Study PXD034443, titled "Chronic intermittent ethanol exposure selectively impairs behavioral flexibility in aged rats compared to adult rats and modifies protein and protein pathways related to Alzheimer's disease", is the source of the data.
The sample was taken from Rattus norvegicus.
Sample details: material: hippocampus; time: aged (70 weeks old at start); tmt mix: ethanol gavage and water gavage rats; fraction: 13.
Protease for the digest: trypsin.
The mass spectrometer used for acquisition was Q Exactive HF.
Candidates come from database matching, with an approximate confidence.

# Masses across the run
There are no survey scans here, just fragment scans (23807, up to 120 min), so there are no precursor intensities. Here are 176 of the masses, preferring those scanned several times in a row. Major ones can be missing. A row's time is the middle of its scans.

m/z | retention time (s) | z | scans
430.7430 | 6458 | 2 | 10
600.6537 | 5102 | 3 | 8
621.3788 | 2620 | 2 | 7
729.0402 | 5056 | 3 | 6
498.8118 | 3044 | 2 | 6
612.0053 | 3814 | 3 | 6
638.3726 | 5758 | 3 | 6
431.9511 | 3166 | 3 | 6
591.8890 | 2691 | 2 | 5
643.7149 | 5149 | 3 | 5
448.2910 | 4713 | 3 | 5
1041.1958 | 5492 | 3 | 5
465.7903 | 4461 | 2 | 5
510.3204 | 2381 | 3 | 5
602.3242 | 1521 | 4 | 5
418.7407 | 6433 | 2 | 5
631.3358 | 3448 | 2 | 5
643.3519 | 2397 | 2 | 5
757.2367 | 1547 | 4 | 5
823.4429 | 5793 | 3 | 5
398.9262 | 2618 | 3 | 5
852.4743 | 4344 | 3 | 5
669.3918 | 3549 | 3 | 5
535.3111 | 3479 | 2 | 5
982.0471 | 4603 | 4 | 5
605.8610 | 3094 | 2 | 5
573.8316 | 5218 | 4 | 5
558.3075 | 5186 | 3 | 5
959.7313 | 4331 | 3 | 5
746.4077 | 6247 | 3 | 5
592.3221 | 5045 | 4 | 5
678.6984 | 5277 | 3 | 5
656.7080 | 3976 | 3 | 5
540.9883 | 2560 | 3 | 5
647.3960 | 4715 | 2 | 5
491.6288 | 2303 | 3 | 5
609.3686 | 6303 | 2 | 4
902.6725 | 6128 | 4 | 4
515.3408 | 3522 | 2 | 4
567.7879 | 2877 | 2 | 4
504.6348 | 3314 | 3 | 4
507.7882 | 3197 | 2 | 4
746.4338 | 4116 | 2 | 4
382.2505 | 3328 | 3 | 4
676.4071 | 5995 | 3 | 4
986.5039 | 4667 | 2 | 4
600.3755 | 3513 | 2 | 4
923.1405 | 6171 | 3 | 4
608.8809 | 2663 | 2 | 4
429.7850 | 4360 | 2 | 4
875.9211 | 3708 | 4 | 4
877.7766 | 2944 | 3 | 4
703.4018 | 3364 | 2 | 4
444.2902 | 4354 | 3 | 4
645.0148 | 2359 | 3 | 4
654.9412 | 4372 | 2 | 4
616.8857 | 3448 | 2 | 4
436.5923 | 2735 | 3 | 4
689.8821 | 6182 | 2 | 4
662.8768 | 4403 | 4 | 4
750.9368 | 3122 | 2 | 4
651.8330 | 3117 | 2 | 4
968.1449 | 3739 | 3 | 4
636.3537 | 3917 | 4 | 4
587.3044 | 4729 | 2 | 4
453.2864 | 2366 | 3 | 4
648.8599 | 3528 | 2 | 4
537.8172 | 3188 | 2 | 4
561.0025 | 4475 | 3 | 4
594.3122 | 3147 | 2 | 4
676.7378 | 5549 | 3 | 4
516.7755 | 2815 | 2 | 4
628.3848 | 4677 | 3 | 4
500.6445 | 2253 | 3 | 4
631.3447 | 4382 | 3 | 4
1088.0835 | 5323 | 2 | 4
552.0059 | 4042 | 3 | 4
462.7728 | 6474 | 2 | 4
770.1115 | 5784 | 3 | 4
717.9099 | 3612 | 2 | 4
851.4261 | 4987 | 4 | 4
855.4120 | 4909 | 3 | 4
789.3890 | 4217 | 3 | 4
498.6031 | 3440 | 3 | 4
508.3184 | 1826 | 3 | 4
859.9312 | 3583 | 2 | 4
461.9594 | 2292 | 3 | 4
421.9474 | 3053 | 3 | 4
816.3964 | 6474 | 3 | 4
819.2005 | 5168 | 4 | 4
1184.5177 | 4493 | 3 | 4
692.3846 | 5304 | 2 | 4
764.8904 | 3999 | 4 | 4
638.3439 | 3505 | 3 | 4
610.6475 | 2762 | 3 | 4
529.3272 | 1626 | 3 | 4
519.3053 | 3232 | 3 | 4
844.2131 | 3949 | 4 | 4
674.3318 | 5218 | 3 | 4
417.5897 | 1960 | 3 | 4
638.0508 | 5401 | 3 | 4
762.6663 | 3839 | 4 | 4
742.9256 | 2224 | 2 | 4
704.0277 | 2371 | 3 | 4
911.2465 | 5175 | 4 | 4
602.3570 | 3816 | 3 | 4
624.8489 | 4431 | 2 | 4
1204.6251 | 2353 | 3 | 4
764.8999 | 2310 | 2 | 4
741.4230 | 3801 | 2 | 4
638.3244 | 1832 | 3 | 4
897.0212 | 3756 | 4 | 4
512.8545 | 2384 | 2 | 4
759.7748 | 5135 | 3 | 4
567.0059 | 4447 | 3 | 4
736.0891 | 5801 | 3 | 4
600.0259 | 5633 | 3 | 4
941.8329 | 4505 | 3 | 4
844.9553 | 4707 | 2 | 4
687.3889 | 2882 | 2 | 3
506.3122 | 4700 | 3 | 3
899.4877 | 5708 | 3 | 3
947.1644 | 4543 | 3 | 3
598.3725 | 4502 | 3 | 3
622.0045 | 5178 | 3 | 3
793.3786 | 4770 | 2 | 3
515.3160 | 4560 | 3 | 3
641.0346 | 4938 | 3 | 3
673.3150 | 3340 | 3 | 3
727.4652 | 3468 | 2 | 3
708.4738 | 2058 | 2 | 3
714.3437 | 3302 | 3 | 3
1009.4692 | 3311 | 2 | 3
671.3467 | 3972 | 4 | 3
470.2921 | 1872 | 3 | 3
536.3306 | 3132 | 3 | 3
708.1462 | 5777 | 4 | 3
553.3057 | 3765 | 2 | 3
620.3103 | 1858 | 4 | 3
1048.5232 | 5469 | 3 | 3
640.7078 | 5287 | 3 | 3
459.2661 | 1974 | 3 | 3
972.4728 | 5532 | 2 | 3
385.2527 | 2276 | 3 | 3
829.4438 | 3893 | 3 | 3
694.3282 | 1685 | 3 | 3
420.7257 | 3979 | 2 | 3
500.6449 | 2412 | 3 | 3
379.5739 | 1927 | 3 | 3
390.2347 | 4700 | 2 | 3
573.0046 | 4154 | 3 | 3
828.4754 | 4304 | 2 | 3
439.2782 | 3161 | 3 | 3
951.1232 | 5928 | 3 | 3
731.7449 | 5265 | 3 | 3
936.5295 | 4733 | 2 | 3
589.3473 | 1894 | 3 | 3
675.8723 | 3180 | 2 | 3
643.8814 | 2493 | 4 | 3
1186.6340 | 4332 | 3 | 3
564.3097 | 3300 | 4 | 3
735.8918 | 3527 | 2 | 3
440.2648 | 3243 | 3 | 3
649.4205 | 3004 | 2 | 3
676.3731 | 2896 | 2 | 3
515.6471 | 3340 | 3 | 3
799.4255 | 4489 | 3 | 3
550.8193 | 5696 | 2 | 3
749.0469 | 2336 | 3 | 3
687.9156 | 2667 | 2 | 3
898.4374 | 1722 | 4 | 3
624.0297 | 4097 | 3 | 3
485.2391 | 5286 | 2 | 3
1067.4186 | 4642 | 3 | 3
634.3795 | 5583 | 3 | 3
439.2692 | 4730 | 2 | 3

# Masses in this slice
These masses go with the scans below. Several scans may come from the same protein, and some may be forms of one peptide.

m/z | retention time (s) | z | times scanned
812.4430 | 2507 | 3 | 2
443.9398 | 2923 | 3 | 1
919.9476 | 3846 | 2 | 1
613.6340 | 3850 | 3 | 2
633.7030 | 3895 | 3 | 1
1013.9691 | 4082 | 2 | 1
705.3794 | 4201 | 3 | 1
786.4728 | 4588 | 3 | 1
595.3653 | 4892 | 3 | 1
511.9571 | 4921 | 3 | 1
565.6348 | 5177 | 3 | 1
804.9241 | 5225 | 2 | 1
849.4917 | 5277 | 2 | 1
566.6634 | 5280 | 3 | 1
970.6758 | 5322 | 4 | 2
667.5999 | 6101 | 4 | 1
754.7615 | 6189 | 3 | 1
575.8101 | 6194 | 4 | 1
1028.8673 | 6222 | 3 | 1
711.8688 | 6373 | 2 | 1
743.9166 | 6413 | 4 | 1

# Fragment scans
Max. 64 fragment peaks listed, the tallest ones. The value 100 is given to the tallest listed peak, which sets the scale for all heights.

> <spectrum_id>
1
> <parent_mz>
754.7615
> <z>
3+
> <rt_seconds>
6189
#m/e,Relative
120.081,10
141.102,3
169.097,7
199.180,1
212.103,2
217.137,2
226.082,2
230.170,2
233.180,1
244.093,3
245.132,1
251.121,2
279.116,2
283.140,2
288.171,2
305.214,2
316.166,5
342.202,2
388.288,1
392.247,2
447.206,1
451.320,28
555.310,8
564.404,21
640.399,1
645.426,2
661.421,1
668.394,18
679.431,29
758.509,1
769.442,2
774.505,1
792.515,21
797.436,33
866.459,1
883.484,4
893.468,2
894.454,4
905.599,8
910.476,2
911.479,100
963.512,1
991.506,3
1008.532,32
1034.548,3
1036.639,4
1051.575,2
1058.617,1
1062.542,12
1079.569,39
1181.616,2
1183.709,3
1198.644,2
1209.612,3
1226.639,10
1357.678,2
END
What each peak is:
120.081 → imm(F)
141.102 → internal PA-CO
169.097 → internal PA
212.103 → internal NP
217.137 → internal ML-CO
226.082 → internal EN-H2O
244.093 → internal EN
245.132 → internal ML
251.121 → internal FM-CO
279.116 → internal FM
283.140 → internal NPA
305.214 → tag ion
316.166 → internal PAF
342.202 → internal LLD
392.247 → b1
447.206 → internal PAFM
451.320 → y1
555.310 → b2
564.404 → y2
640.399 → a3
661.421 → y3-H2O
668.394 → b3
679.431 → y3
769.442 → a4
774.505 → y4-H2O
792.515 → y4
797.436 → b4
883.484 → a5
893.468 → b5-H2O
894.454 → b5-NH3
905.599 → y5
911.479 → b5
991.506 → b6-NH3
1008.532 → b6
1036.639 → y6
1051.575 → a7
1062.542 → b7-NH3
1079.569 → b7
1183.709 → y7
1198.644 → a8
1209.612 → b8-NH3
1226.639 → b8
1357.678 → b9
Sequences that fit:
#1 [TMTpro]-SYLENPAFMLLDLK[TMTpro] [0.99]
Protein: Dihydrolipoamide acetyltransferase component of pyruvate dehydrogenase complex (Dbt, F7EMY8)

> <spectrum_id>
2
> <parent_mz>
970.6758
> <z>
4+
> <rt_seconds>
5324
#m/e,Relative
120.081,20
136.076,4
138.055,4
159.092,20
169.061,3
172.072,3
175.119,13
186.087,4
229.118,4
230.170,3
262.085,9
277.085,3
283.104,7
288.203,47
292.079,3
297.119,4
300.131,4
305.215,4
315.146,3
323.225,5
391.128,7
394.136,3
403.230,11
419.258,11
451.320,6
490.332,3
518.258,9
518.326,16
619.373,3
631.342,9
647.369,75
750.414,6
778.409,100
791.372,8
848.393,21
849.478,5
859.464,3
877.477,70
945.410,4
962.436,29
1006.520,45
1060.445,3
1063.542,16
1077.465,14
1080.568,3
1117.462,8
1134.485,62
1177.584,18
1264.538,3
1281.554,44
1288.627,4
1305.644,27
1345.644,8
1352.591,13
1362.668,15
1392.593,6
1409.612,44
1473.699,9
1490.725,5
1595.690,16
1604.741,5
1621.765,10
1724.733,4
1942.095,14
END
What each peak is:
120.081 → imm(F)
159.092 → imm(W)
172.072 → internal GN
175.119 → y1
186.087 → internal QG
229.118 → internal VE
262.085 → internal NM[Oxidation]
277.085 → internal M[Oxidation]E
288.203 → y2
292.079 → internal MC[Carbamidomethyl]
300.131 → internal GNQ
305.215 → tag ion
315.146 → internal WGA
391.128 → internal NM[Oxidation]E
403.230 → y3
419.258 → b1
490.332 → a2
518.258 → y4
518.326 → b2
619.373 → a3
631.342 → y5
647.369 → b3
750.414 → a4
778.409 → b4
791.372 → y6
848.393 → y7
849.478 → a5
859.464 → b5-H2O
877.477 → b5
945.410 → y8-NH3
962.436 → y8
1006.520 → b6
1060.445 → y9-NH3
1063.542 → b7
1077.465 → y9
1117.462 → y10-NH3
1134.485 → y10
1177.584 → b8
1264.538 → y11-NH3
1281.554 → y11
1288.627 → b9-NH3
1305.644 → b9
1345.644 → b10-NH3
1352.591 → y12
1362.668 → b10
1392.593 → y13-NH3
1409.612 → y13
1473.699 → b11-NH3
1490.725 → b11
1595.690 → y14
1604.741 → b12-NH3
1621.765 → b12
1724.733 → y15
Sequences that fit:
#1 [TMTpro]-NVEMVEGNQGQMC[Carbamidomethyl]INM[Oxidation]EWGAFGDNGC[Carbamidomethyl]LDDIR [0.95]
Protein: Hexokinase-1 (Hk1, P05708)

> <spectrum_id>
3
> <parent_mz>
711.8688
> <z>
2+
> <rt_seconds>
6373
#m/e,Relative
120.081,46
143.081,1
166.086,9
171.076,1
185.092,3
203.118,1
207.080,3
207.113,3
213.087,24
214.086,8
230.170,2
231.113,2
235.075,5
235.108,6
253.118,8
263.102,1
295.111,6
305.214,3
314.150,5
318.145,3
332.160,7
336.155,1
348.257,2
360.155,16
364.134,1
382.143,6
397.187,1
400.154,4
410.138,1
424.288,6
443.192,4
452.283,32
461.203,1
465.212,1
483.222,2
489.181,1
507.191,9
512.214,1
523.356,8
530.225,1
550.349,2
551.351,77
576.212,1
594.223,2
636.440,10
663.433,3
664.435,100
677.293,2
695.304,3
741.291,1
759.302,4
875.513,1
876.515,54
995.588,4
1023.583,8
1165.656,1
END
What each peak is:
120.081 → imm(F)
166.086 → y1
185.092 → internal PD-CO
207.080 → internal M[Oxidation]S-CO
213.087 → internal PD
235.075 → internal M[Oxidation]S
235.108 → y2-H2O
253.118 → y2
263.102 → internal DF
295.111 → internal FM[Oxidation]
305.214 → tag ion
336.155 → y3-CH4SO
360.155 → internal PDF
382.143 → y3-H2O
400.154 → y3
410.138 → internal DFM[Oxidation]
424.288 → a1
452.283 → b1
483.222 → y4-CH4SO
507.191 → internal PDFM[Oxidation]
523.356 → a2
551.351 → b2
594.223 → internal PDFM[Oxidation]S
636.440 → a3
664.435 → b3
695.304 → y6-CH4SO
741.291 → y6-H2O
759.302 → y6
876.515 → b5
995.588 → a6
1023.583 → b6
Sequences that fit:
#1 [TMTpro]-FVIPDFM[Oxidation]SF [0.99]
Protein: Glutaminase kidney isoform, mitochondrial (Gls, P13264)

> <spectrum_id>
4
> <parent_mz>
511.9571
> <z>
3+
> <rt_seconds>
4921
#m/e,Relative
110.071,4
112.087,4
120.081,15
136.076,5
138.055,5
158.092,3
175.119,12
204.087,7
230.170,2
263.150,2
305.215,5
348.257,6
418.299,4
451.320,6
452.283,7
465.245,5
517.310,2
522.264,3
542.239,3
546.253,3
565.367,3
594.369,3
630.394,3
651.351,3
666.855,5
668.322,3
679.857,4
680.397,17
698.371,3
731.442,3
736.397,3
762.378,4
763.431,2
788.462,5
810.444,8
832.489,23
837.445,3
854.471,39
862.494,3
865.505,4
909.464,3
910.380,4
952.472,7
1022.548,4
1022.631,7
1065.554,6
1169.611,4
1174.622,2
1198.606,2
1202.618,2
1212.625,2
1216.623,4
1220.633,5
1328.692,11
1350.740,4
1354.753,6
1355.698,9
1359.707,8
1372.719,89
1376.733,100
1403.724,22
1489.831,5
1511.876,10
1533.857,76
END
What each peak is:
112.087 → imm(R-NH3)
120.081 → imm(F)
158.092 → y1-NH3
175.119 → y1
305.215 → tag ion
452.283 → b1
517.310 → y5
565.367 → b2
630.394 → y6
731.442 → y7
832.489 → y8
952.472 → y9-NH3
1065.554 → y10-NH3
1533.857 → parent
Sequences that fit:
#1 [TMTpro]-FIDTTLAITGR with a sodium ion in place of a proton (+21.982 Da); the site is not settled [0.40]
#2 something else [0.60]
Protein: Mitochondrial import inner membrane translocase subunit Tim8 B (Timm8b, P62078), if the peptide is right

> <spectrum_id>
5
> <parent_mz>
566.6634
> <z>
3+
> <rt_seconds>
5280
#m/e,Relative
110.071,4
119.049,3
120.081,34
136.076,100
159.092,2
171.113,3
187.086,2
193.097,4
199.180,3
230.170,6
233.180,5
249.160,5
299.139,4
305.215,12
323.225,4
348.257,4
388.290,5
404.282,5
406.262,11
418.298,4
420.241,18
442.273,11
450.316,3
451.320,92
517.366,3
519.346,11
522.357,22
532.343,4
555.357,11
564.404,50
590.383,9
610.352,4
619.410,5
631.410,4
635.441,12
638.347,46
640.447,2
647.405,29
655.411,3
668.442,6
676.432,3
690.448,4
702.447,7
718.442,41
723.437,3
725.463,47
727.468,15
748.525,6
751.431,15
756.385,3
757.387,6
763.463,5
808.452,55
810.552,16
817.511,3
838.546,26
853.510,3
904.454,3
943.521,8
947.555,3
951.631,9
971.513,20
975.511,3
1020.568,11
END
What each peak is:
120.081 → imm(F)
136.076 → imm(Y)
171.113 → internal IG
305.215 → tag ion
420.241 → b1
451.320 → y1
564.404 → y2
610.352 → a3
638.347 → b3
723.437 → a4
727.468 → y3
751.431 → b4
808.452 → b5
943.521 → a6
947.555 → y5
971.513 → b6
Sequences that fit:
#1 [TMTpro]-N[Deamidated]FAIGYYLK[TMTpro] [0.99]
Protein: Glutaminase kidney isoform, mitochondrial (Gls, P13264)

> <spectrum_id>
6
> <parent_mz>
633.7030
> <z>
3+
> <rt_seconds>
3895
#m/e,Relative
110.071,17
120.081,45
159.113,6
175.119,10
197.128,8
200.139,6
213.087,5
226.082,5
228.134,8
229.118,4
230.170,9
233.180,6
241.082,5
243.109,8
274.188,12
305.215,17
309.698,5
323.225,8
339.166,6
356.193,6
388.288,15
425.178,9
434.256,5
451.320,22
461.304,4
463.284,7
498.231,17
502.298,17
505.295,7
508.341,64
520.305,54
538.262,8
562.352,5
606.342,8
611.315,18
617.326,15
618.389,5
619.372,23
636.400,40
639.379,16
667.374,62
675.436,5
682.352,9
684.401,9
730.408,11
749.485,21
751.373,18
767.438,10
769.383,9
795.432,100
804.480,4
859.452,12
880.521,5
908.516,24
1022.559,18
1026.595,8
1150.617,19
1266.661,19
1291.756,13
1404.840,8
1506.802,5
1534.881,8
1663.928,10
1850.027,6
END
What each peak is:
120.081 → imm(F)
200.139 → internal LN-CO
228.134 → internal LN
243.109 → internal NQ
305.215 → tag ion
356.193 → internal QLN
451.320 → y1
463.284 → b2
502.298 → b3-H2O
508.341 → y2
520.305 → b3
618.389 → y3-H2O
619.372 → y3-NH3
636.400 → y3
639.379 → a4
667.374 → b4
749.485 → y4
767.438 → a5
795.432 → b5
880.521 → a6
908.516 → b6
1022.559 → b7
1150.617 → b8
Sequences that fit:
#1 [TMTpro]-GTGFQLNQLQGK[TMTpro] [0.99]
Protein: Inhibitor of carbonic anhydrase (Inhca, A0ABK0LXQ3)

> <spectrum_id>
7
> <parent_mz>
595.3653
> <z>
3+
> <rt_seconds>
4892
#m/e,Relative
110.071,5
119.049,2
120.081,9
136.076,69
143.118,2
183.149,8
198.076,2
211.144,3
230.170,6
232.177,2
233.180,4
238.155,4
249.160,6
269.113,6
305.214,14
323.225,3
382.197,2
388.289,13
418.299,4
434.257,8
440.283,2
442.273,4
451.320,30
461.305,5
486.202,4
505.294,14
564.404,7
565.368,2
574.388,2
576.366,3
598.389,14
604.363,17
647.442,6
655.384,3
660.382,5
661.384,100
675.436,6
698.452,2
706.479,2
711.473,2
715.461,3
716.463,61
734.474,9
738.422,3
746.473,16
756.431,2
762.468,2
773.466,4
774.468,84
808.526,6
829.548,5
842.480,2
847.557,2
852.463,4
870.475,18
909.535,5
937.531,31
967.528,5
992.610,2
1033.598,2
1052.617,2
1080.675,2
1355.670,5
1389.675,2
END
What each peak is:
136.076 → imm(Y)
305.214 → tag ion
434.257 → b1
451.320 → y1
505.294 → b2
564.404 → y2
576.366 → a3
604.363 → b3
647.442 → y3
661.384 → b4
716.463 → y4-H2O
734.474 → y4
746.473 → a5
774.468 → b5
829.548 → y5-H2O
847.557 → y5
909.535 → a6
937.531 → b6
992.610 → y6-H2O
Sequences that fit:
#1 [TMTpro]-EAVGIYIST[Dehydrated]LK[TMTpro] [0.85]
#2 [TMTpro]-EAVGIYIS[Dehydrated]TLK[TMTpro] [0.05]
These differ only in where the modification sits.
Protein: Activator of 90 kDa heat shock protein ATPase homolog 1 (Ahsa1, M0R811)

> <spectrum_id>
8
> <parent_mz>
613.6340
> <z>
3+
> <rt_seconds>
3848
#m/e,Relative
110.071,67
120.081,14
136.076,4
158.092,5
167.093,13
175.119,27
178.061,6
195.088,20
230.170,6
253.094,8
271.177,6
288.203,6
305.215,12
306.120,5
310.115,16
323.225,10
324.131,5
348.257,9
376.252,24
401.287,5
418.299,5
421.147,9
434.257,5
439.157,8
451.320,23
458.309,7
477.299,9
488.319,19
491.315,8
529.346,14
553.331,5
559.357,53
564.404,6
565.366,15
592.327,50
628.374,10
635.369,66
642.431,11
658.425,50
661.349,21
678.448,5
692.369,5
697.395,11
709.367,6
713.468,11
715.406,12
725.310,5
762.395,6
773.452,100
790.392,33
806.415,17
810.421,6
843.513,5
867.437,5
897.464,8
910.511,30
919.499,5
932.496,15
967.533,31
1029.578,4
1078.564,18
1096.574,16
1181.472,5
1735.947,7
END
What each peak is:
110.071 → imm(H)
158.092 → y1-NH3
167.093 → internal GH-CO
175.119 → y1
195.088 → internal GH
253.094 → internal HD
271.177 → y2-NH3
288.203 → y2
305.215 → tag ion
306.120 → internal EGH-H2O
310.115 → internal GHD
324.131 → internal EGH
348.257 → a1
376.252 → b1
401.287 → y3
439.157 → internal EGHD
477.299 → b2
488.319 → y4
559.357 → y5
592.327 → b3
658.425 → y6
725.310 → b4-H2O
773.452 → y7
910.511 → y8
967.533 → y9
1078.564 → y10-H2O
1096.574 → y10
1181.472 → b8
Sequences that fit:
#1 [TMTpro]-ATDC[Trioxidation]EGHDVASLLR [0.90]
Protein: Hexokinase-1 (Hk1, P05708)

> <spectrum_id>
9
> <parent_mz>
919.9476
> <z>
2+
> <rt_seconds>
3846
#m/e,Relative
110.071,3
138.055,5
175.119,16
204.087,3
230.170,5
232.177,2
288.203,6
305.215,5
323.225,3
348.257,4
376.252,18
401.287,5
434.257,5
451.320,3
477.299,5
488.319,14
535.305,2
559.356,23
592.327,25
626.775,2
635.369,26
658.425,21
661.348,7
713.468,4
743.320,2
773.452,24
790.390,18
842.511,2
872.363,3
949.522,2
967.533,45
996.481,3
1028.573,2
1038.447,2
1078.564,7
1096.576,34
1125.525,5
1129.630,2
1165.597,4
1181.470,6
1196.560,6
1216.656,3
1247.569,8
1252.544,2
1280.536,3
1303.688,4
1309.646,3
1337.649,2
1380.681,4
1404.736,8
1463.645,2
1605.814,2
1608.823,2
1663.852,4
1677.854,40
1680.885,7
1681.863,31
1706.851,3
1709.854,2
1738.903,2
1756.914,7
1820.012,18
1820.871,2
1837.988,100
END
Same neutral mass as scan 8, in a different charge state and at about the same time. Recurring here: that scan's y2, y3, y4, y5, y6, y7, y9 and y10.
What each peak is:
110.071 → imm(H)
175.119 → y1
288.203 → y2
305.215 → tag ion
348.257 → a1
376.252 → b1
401.287 → y3
477.299 → b2
488.319 → y4
559.356 → y5
592.327 → b3
658.425 → y6
743.320 → b4
773.452 → y7
872.363 → b5
949.522 → y9-H2O
967.533 → y9
1078.564 → y10-H2O
1096.576 → y10
1181.470 → b8
1247.569 → y11
1252.544 → a9
1280.536 → b9
1463.645 → y13
Sequences that fit:
#1 [TMTpro]-ATDC[Trioxidation]EGHDVASLLR [0.90]
Protein: Hexokinase-1 (Hk1, P05708)

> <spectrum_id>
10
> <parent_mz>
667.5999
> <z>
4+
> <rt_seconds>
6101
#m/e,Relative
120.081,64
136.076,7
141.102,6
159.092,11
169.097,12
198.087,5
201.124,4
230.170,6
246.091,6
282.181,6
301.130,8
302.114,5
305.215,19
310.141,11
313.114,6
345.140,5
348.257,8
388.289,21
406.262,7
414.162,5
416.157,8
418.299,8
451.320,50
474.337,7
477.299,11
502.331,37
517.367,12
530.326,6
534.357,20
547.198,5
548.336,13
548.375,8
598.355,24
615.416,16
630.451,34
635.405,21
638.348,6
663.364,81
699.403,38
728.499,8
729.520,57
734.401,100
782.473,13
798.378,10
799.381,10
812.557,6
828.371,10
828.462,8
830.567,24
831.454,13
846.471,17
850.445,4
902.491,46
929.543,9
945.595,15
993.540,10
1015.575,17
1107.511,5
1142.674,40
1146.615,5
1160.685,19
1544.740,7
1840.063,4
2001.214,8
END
What each peak is:
120.081 → imm(F)
141.102 → internal AP-CO
159.092 → imm(W)
169.097 → internal AP
246.091 → internal MN
282.181 → internal PAI
301.130 → internal NW
302.114 → internal WD
305.215 → tag ion
406.262 → b1
416.157 → internal NWD
451.320 → y1
477.299 → b2
530.326 → b3-H2O
534.357 → y2-CH4SO
547.198 → internal MNWD
548.336 → b3
598.355 → y2
635.405 → y3-CH4SO
663.364 → b4
699.403 → y3
734.401 → b5
782.473 → y4-CH4SO
828.462 → y4-H2O
831.454 → b6
846.471 → y4
902.491 → b7
929.543 → y5-CH4SO
993.540 → y5
1015.575 → b8
1146.615 → b9
1544.740 → b12-NH3
Sequences that fit:
#1 [TMTpro]-TAADAPAIMNWDLFFTM[Oxidation]K[TMTpro] [0.99]
Protein: Prolyl endopeptidase-like (Prepl, Q5HZA6)

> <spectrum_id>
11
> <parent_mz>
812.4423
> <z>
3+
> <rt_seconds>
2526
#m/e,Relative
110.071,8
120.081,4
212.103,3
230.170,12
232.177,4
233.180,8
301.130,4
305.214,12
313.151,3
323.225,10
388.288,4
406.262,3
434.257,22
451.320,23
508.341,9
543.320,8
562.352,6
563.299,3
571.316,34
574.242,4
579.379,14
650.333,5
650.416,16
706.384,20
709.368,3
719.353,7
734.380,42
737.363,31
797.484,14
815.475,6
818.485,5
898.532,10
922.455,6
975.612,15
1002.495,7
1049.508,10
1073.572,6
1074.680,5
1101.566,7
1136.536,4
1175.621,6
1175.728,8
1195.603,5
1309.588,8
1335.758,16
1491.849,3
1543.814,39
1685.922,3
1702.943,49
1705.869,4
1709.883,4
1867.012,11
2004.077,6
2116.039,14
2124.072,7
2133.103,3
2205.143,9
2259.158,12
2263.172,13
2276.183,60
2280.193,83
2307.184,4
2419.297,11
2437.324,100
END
What each peak is: none made
Sequences that fit: no confident match

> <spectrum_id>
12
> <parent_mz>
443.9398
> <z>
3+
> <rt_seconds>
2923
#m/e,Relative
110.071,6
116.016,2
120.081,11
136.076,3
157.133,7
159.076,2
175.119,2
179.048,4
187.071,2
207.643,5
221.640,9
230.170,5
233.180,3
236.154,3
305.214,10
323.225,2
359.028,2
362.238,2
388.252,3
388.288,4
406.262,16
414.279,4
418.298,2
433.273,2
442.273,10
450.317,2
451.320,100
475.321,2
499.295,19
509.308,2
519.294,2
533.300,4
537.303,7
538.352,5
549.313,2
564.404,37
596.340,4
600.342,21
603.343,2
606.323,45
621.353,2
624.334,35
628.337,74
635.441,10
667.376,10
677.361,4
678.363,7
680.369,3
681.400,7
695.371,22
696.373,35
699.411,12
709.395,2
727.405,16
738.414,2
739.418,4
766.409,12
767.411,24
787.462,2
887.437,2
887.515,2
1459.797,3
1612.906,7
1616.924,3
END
What each peak is:
159.076 → internal SA
305.214 → tag ion
388.252 → y5-H2O²⁺
406.262 → b1
451.320 → y1
509.308 → a2
519.294 → b2-H2O
537.303 → b2
564.404 → y2
596.340 → a3
606.323 → b3-H2O
624.334 → b3
635.441 → y3
667.376 → a4
677.361 → b4-H2O
695.371 → b4
738.414 → a5
766.409 → b5
Sequences that fit:
#1 [TMTpro]-TMSAALK[TMTpro] [0.99]
Protein: Dihydrolipoamide acetyltransferase component of pyruvate dehydrogenase complex (Dbt, F7EMY8)

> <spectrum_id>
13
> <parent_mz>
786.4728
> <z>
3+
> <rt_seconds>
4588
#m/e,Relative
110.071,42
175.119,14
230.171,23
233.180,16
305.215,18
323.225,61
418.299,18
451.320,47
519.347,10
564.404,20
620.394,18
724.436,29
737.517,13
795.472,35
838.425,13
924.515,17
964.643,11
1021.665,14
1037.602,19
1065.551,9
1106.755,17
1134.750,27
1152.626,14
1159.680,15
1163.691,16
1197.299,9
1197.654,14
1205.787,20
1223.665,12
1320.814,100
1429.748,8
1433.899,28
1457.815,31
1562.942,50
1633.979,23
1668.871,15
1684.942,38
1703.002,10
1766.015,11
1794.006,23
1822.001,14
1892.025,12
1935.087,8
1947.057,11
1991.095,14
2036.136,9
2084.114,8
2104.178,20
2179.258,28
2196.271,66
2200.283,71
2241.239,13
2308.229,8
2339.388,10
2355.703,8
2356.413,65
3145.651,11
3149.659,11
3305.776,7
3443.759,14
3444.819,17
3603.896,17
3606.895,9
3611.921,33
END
What each peak is:
305.215 → tag ion
451.320 → y1
564.404 → y2
724.436 → y3
737.517 → b1
795.472 → y4
924.515 → y5
964.643 → b3
1021.665 → b4
1037.602 → y6
1106.755 → a5
1134.750 → b5
1152.626 → y7
1205.787 → b6
1223.665 → y8
1320.814 → b7
1433.899 → b8
1562.942 → b9
1633.979 → b10
1766.015 → a11
1794.006 → b11
Sequences that fit:
#1 [TMTpro]-K[TMTpro]LNGLADLEAC[Carbamidomethyl]IK[TMTpro] [0.99]
Protein: Prolyl endopeptidase-like (Prepl, Q5HZA6)

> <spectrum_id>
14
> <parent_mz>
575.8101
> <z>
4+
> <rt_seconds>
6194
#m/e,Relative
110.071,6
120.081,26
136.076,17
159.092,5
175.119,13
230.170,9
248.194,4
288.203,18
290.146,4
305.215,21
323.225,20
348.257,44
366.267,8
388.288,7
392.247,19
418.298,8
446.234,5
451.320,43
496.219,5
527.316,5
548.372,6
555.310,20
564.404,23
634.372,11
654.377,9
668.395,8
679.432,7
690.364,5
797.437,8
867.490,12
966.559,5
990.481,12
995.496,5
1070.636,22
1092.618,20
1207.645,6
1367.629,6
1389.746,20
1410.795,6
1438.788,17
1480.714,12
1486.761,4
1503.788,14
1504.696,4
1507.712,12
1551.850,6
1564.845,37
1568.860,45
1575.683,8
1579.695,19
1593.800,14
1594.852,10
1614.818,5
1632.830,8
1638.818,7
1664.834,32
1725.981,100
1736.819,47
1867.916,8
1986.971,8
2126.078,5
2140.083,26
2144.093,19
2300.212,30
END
Relative to scan 1, this peptide measures about 37.95 Da heavier. Shared peaks include scan 1's b1, b2, b3, b4, y1 and y2.
What each peak is:
120.081 → imm(F)
136.076 → imm(Y)
305.215 → tag ion
392.247 → b1
451.320 → y1
527.316 → a2
555.310 → b2
564.404 → y2
668.395 → b3
797.437 → b4
1389.746 → y9
1486.761 → y10-NH3
1503.788 → y10
1614.818 → y11-H2O
1632.830 → y11
1736.819 → b12
2300.212 → parent
Sequences that fit:
#1 [TMTpro]-SYLENPAFMLLDLK[TMTpro], carrying a calcium ion in place of two protons (+37.947 Da) at an undetermined site [0.90]
Protein: Dihydrolipoamide acetyltransferase component of pyruvate dehydrogenase complex (Dbt, F7EMY8)

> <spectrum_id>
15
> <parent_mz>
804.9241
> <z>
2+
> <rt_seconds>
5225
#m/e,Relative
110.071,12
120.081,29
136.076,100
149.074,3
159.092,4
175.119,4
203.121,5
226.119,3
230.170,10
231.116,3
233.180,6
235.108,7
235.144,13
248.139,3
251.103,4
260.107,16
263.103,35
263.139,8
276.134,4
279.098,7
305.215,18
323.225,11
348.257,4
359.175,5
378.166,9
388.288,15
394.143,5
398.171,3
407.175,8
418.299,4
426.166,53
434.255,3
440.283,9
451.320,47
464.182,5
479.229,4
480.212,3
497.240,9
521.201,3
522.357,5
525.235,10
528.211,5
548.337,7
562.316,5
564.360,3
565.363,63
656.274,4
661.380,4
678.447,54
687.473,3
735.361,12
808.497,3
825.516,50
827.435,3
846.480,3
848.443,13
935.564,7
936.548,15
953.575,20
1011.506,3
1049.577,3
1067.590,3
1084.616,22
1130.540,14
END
What each peak is:
120.081 → imm(F)
136.076 → imm(Y)
203.121 → internal VM-CO
231.116 → internal VM
235.108 → a2
235.144 → internal YV-CO
248.139 → internal QF-CO
251.103 → internal DY-CO
260.107 → internal MQ
263.103 → b2
263.139 → internal YV
276.134 → internal QF
279.098 → internal DY
305.215 → tag ion
359.175 → internal VMQ
378.166 → internal DYV
398.171 → a3
407.175 → internal MQF
426.166 → b3
451.320 → y1
497.240 → a4
525.235 → b4
548.337 → y2-NH3
565.363 → y2
656.274 → b5
678.447 → y3
808.497 → y4-NH3
825.516 → y4
936.548 → y5-NH3
953.575 → y5
1067.590 → y6-NH3
1084.616 → y6
Sequences that fit:
#1 FDYVMQFLNK[TMTpro] [0.99]
Protein: Glutaminase kidney isoform, mitochondrial (Gls, P13264)

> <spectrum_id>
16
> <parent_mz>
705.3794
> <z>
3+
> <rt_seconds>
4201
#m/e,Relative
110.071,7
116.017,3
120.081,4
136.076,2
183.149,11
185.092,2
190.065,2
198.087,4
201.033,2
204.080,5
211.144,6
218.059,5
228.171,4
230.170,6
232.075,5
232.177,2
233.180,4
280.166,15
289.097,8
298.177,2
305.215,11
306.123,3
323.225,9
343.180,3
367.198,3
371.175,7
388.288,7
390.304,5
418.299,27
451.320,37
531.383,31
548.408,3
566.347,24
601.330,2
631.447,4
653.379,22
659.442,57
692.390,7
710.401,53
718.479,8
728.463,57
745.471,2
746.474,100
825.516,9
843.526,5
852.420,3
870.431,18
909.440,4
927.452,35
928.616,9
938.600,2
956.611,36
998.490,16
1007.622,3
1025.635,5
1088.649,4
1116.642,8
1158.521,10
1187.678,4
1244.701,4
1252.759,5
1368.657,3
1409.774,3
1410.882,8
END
What each peak is:
183.149 → internal PL-CO
185.092 → internal SP
190.065 → internal GC[Carbamidomethyl]-CO
204.080 → internal C[Carbamidomethyl]A-CO
211.144 → internal PL
218.059 → internal GC[Carbamidomethyl]
232.075 → internal C[Carbamidomethyl]A
280.166 → internal SPL-H2O
289.097 → internal C[Carbamidomethyl]AG
298.177 → internal SPL
305.215 → tag ion
371.175 → internal PLC[Carbamidomethyl]
390.304 → a1
418.299 → b1
451.320 → y1
531.383 → b2
566.347 → y2
631.447 → a3
653.379 → y3
659.442 → b3
692.390 → y4-H2O
710.401 → y4
718.479 → a4
728.463 → b4-H2O
746.474 → b4
825.516 → b5-H2O
843.526 → b5
852.420 → y5-H2O
870.431 → y5
909.440 → y6-H2O
927.452 → y6
928.616 → a6
938.600 → b6-H2O
956.611 → b6
998.490 → y7
1088.649 → a7
1116.642 → b7
1158.521 → y8
1187.678 → b8
1244.701 → b9
1368.657 → y10
Sequences that fit:
#1 [TMTpro]-LLQSPLC[Carbamidomethyl]AGC[Carbamidomethyl]GSDK[TMTpro] [0.99]
Protein: Anaphase-promoting complex subunit 2 (Anapc2, F7EWF8)

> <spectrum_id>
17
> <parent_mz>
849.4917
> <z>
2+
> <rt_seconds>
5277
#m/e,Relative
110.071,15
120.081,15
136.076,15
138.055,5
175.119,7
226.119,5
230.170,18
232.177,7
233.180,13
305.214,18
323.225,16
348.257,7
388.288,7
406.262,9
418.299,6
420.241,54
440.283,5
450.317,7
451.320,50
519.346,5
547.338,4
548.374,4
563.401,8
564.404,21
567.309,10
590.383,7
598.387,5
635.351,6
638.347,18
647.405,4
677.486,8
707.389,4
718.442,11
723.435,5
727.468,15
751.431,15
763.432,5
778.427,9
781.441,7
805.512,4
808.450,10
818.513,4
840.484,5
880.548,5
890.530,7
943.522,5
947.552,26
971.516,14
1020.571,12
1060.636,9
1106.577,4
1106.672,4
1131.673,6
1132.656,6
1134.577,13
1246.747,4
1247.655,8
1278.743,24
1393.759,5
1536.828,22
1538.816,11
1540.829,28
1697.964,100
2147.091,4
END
The same neutral mass as scan 5, at another charge and at about the same time. The peaks in common include that scan's b3, b4, b5, b6, y1, y2, y3 and y5.
What each peak is:
120.081 → imm(F)
136.076 → imm(Y)
305.214 → tag ion
420.241 → b1
451.320 → y1
564.404 → y2
567.309 → b2
638.347 → b3
723.435 → a4
727.468 → y3
751.431 → b4
808.450 → b5
840.484 → parent-H2O²⁺
890.530 → y4
943.522 → a6
947.552 → y5
971.516 → b6
1060.636 → y6
1106.577 → a7
1131.673 → y7
1134.577 → b7
1247.655 → b8
1278.743 → y8
Sequences that fit:
#1 [TMTpro]-N[Deamidated]FAIGYYLK[TMTpro] [0.99]
Protein: Glutaminase kidney isoform, mitochondrial (Gls, P13264)

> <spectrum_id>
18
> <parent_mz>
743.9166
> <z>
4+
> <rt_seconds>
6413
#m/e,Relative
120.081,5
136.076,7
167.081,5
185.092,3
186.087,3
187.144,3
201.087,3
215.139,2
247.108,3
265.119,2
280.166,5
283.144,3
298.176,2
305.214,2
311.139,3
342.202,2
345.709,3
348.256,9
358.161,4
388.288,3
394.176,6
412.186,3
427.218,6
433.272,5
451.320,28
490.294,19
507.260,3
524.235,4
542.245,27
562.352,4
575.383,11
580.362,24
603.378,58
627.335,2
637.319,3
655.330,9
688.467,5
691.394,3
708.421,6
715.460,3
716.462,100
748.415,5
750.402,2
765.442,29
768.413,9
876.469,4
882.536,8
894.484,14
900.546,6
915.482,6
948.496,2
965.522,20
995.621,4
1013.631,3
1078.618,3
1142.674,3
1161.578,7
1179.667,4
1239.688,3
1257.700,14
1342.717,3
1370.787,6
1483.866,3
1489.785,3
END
What each peak is:
120.081 → imm(F)
136.076 → imm(Y)
167.081 → internal PS-H2O
185.092 → internal PS
186.087 → internal GQ
187.144 → internal TI-CO
201.087 → internal AE
215.139 → internal TI
247.108 → internal YT-H2O
265.119 → internal YT
280.166 → internal LPS-H2O
283.144 → internal FY-CO
298.176 → internal LPS
305.214 → tag ion
311.139 → internal FY
342.202 → internal DLL
345.709 → y3-H2O²⁺
358.161 → internal LED
394.176 → internal FYT-H2O
412.186 → internal FYT
427.218 → internal PSLE
433.272 → b1
451.320 → y1
490.294 → b2
542.245 → internal PSLED
562.352 → y2-H2O
575.383 → a3
580.362 → y2
603.378 → b3
655.330 → internal PSLEDL
688.467 → a4
691.394 → y3-NH3
708.421 → y3
716.462 → b4
748.415 → y4-NH3
765.442 → y4
876.469 → y5-H2O
882.536 → b6-H2O
894.484 → y5
900.546 → b6
948.496 → y6-NH3
965.522 → y6
995.621 → b7-H2O
1013.631 → b7
1142.674 → b8
1239.688 → b9-H2O
1257.700 → b9
1342.717 → y9
1370.787 → b10
1483.866 → b11
1489.785 → y10
Sequences that fit:
#1 [TMTpro]-QGLLPSLEDLLFYTIAEGQEK[TMTpro] [0.99]
Protein: Glutaminase kidney isoform, mitochondrial (Gls, P13264)

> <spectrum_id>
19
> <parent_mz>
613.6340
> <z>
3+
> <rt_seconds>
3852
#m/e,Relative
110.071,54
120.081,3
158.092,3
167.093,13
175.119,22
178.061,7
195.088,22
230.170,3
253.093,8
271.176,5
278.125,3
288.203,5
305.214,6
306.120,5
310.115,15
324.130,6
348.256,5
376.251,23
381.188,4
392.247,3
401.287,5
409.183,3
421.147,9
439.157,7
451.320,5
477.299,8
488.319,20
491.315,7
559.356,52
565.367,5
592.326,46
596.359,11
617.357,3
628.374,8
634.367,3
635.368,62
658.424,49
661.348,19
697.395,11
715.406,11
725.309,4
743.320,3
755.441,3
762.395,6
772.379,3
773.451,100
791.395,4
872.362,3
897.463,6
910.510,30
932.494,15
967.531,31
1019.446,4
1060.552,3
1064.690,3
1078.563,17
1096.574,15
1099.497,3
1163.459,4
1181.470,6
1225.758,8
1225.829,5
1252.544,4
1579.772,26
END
The same precursor as scan 8 and at about the same time. Recurring here: that scan's y3, y4, y5, y6, y7, y8, y9 and y10.
What each peak is:
110.071 → imm(H)
158.092 → y1-NH3
167.093 → internal GH-CO
175.119 → y1
195.088 → internal GH
253.093 → internal HD
271.176 → y2-NH3
288.203 → y2
305.214 → tag ion
306.120 → internal EGH-H2O
310.115 → internal GHD
324.130 → internal EGH
348.256 → a1
376.251 → b1
401.287 → y3
409.183 → internal GHDV
439.157 → internal EGHD
477.299 → b2
488.319 → y4
559.356 → y5
592.326 → b3
658.424 → y6
725.309 → b4-H2O
743.320 → b4
755.441 → y7-H2O
773.451 → y7
872.362 → b5
910.510 → y8
967.531 → y9
1078.563 → y10-H2O
1096.574 → y10
1163.459 → b8-H2O
1181.470 → b8
Sequences that fit:
#1 [TMTpro]-ATDC[Trioxidation]EGHDVASLLR [0.90]
Protein: Hexokinase-1 (Hk1, P05708)

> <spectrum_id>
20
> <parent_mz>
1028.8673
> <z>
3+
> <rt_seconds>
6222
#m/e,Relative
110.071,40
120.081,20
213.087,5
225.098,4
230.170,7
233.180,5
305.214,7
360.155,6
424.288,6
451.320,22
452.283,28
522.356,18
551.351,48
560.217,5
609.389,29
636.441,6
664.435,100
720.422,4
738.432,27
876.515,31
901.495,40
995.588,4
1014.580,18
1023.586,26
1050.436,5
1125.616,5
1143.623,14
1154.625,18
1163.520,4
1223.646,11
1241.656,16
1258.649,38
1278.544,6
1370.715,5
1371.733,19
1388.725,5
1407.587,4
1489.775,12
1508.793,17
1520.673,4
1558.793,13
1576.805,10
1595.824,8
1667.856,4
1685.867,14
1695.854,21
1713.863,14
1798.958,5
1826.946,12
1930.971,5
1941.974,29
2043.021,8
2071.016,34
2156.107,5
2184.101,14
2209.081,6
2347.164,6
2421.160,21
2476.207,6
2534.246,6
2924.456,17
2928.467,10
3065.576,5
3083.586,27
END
Relative to scan 3, this peptide measures about 1661.86 Da heavier. The peaks in common include that scan's b1, b2, b3, b5 and b6. Shifted by that mass: that scan's y6 to 2421.160 (y18 here).
What each peak is:
110.071 → imm(H)
120.081 → imm(F)
213.087 → internal PD
225.098 → internal SH
305.214 → tag ion
360.155 → internal PDF
424.288 → a1
451.320 → y1
452.283 → b1
522.356 → y2
551.351 → b2
609.389 → y3
636.441 → a3
664.435 → b3
720.422 → y4-H2O
738.432 → y4
876.515 → b5
901.495 → y5
995.588 → a6
1014.580 → y6
1023.586 → b6
1125.616 → y7-H2O
1143.623 → y7
1154.625 → b7
1223.646 → b8-H2O
1241.656 → b8
1258.649 → y8
1370.715 → b9-H2O
1371.733 → y9
1388.725 → b9
1489.775 → b10
1508.793 → y10
1558.793 → b11-H2O
1576.805 → b11
1595.824 → y11
1685.867 → a12
1695.854 → b12-H2O
1713.863 → b12
1798.958 → a13
1826.946 → b13
1930.971 → y14
1941.974 → b14
2043.021 → a15
2071.016 → b15
2156.107 → a16
2184.101 → b16
2209.081 → y16
2347.164 → b17
2421.160 → y18
2476.207 → b18
2534.246 → y19
Sequences that fit:
#1 [TMTpro]-FVIPDFMSFTSHIDELYESAK[TMTpro] [0.99]
Protein: Glutaminase kidney isoform, mitochondrial (Gls, P13264)

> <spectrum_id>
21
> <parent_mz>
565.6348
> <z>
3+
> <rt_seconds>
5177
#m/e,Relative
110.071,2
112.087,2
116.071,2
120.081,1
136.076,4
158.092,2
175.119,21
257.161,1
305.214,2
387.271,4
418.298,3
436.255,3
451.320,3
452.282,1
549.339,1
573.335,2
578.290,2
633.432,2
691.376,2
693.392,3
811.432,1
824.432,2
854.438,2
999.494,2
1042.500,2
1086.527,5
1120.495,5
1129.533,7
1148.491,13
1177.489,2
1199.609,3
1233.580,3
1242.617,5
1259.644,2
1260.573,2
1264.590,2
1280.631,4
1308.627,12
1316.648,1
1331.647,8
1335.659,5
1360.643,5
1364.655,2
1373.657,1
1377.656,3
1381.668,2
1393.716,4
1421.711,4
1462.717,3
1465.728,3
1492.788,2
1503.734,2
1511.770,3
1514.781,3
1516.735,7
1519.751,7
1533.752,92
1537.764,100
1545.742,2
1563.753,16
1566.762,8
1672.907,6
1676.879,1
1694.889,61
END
What each peak is:
112.087 → imm(R-NH3)
136.076 → imm(Y)
158.092 → y1-NH3
175.119 → y1
257.161 → y2-NH3
305.214 → tag ion
387.271 → y3
436.255 → b1
549.339 → b2
578.290 → y5-NH3
691.376 → y6-NH3
693.392 → b4
824.432 → b5
854.438 → y7-NH3
1042.500 → y9-NH3
1129.533 → y10-NH3
1242.617 → y11-NH3
1259.644 → y11
1280.631 → a9
1308.627 → b9
1393.716 → a10
1421.711 → b10
1694.889 → parent
Sequences that fit:
#1 [TMTpro]-MISGMYLGEIVR with a sodium ion in place of a proton (+21.982 Da); the site is not settled [0.90]
Protein: Hexokinase-1 (Hk1, P05708) (or a close relative)

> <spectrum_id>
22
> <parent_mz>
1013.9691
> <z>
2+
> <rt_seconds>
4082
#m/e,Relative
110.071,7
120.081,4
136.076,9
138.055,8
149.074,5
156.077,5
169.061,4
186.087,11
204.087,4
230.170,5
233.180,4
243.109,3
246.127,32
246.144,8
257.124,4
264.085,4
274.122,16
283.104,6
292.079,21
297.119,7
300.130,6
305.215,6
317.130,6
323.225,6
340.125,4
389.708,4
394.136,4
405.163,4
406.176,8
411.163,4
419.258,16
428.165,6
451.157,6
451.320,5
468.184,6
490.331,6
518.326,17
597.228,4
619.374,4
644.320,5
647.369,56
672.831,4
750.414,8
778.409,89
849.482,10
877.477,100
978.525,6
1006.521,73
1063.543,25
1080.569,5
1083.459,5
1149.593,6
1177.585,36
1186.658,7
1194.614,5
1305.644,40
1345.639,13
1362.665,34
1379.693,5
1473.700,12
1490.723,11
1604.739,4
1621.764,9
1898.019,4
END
Compared with scan 2, the neutral mass is about 1852.75 Da lighter. The peaks in common include that scan's b5, b6, b7, b8, b9, b10, b11 and b12.
What each peak is:
186.087 → internal QG
243.109 → internal NQ
246.127 → internal C[Carbamidomethyl]I-CO
246.144 → y2
264.085 → internal MC[Carbamidomethyl]-CO
274.122 → internal C[Carbamidomethyl]I
292.079 → internal MC[Carbamidomethyl]
300.130 → internal GNQ
305.215 → tag ion
317.130 → internal GQM
405.163 → internal MC[Carbamidomethyl]I
406.176 → y3
419.258 → b1
490.331 → a2
518.326 → b2
619.374 → a3
647.369 → b3
750.414 → a4
778.409 → b4
849.482 → a5
877.477 → b5
978.525 → a6
1006.521 → b6
1063.543 → b7
1149.593 → a8
1177.585 → b8
1305.644 → b9
1345.639 → b10-NH3
1362.665 → b10
1473.700 → b11-NH3
1490.723 → b11
1604.739 → b12-NH3
1621.764 → b12
Sequences that fit:
#1 [TMTpro]-NVEMVEGNQGQMC[Carbamidomethyl]IN [0.99]
Protein: Hexokinase-1 (Hk1, P05708)

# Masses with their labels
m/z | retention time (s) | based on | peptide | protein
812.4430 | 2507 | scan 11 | unassigned | -
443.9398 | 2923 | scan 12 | [TMTpro]-TMSAALK[TMTpro] | Dbt
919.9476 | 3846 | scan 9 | [TMTpro]-ATDC[Trioxidation]EGHDVASLLR | Hk1
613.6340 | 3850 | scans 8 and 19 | [TMTpro]-ATDC[Trioxidation]EGHDVASLLR | Hk1
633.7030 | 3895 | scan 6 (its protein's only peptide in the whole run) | [TMTpro]-GTGFQLNQLQGK[TMTpro] | Inhca (rests on one peptide)
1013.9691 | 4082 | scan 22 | [TMTpro]-NVEMVEGNQGQMC[Carbamidomethyl]IN | Hk1
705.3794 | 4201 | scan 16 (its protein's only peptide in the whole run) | [TMTpro]-LLQSPLC[Carbamidomethyl]AGC[Carbamidomethyl]GSDK[TMTpro] | Anapc2 (rests on one peptide)
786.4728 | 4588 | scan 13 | [TMTpro]-K[TMTpro]LNGLADLEAC[Carbamidomethyl]IK[TMTpro] | Prepl
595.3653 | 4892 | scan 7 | [TMTpro]-EAVGIYIST[Dehydrated]LK[TMTpro] (site uncertain) | Ahsa1
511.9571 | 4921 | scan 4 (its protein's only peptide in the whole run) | [TMTpro]-FIDTTLAITGR and a sodium ion in place of a proton (+21.982 Da), position not fixed by the fragments (only a guess) | Timm8b, if the peptide is right (rests on one peptide)
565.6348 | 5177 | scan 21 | [TMTpro]-MISGMYLGEIVR with a sodium ion in place of a proton (+21.982 Da) (unlocalised) | Hk1 (or a close relative)
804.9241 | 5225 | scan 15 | FDYVMQFLNK[TMTpro] | Gls
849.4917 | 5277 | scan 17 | [TMTpro]-N[Deamidated]FAIGYYLK[TMTpro] | Gls
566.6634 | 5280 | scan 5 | [TMTpro]-N[Deamidated]FAIGYYLK[TMTpro] | Gls
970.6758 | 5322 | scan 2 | [TMTpro]-NVEMVEGNQGQMC[Carbamidomethyl]INM[Oxidation]EWGAFGDNGC[Carbamidomethyl]LDDIR | Hk1
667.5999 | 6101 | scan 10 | [TMTpro]-TAADAPAIMNWDLFFTM[Oxidation]K[TMTpro] | Prepl
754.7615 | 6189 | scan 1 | [TMTpro]-SYLENPAFMLLDLK[TMTpro] | Dbt
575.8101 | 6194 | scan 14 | [TMTpro]-SYLENPAFMLLDLK[TMTpro] with a calcium ion in place of two protons (+37.947 Da); the site is not settled | Dbt
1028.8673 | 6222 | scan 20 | [TMTpro]-FVIPDFMSFTSHIDELYESAK[TMTpro] | Gls
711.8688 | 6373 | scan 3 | [TMTpro]-FVIPDFM[Oxidation]SF | Gls
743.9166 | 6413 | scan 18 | [TMTpro]-QGLLPSLEDLLFYTIAEGQEK[TMTpro] | Gls

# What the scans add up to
- Scans 1, 12 and 14: 2 peptides of Dihydrolipoamide acetyltransferase component of pyruvate dehydrogenase complex (Dbt, F7EMY8). These scans cover residues 266-272 and 469-482 of its 482 residues.
- Scans 2, 8, 9, 19, 21 and 22: 4 peptides of Hexokinase-1 (Hk1, P05708). These scans cover residues 625-638, 692-722 and 744-755 of its 918 residues. 1 of the peptides could also come from a close relative.
- Scans 3, 5, 15, 17, 18 and 20: 5 peptides of Glutaminase kidney isoform, mitochondrial (Gls, P13264). These scans cover residues 138-158, 224-244, 360-369 and 393-401 of its 674 residues.
- Scans 10 and 13: 2 peptides of Prolyl endopeptidase-like (Prepl, Q5HZA6). These scans cover residues 326-343 and 527-539 of its 726 residues.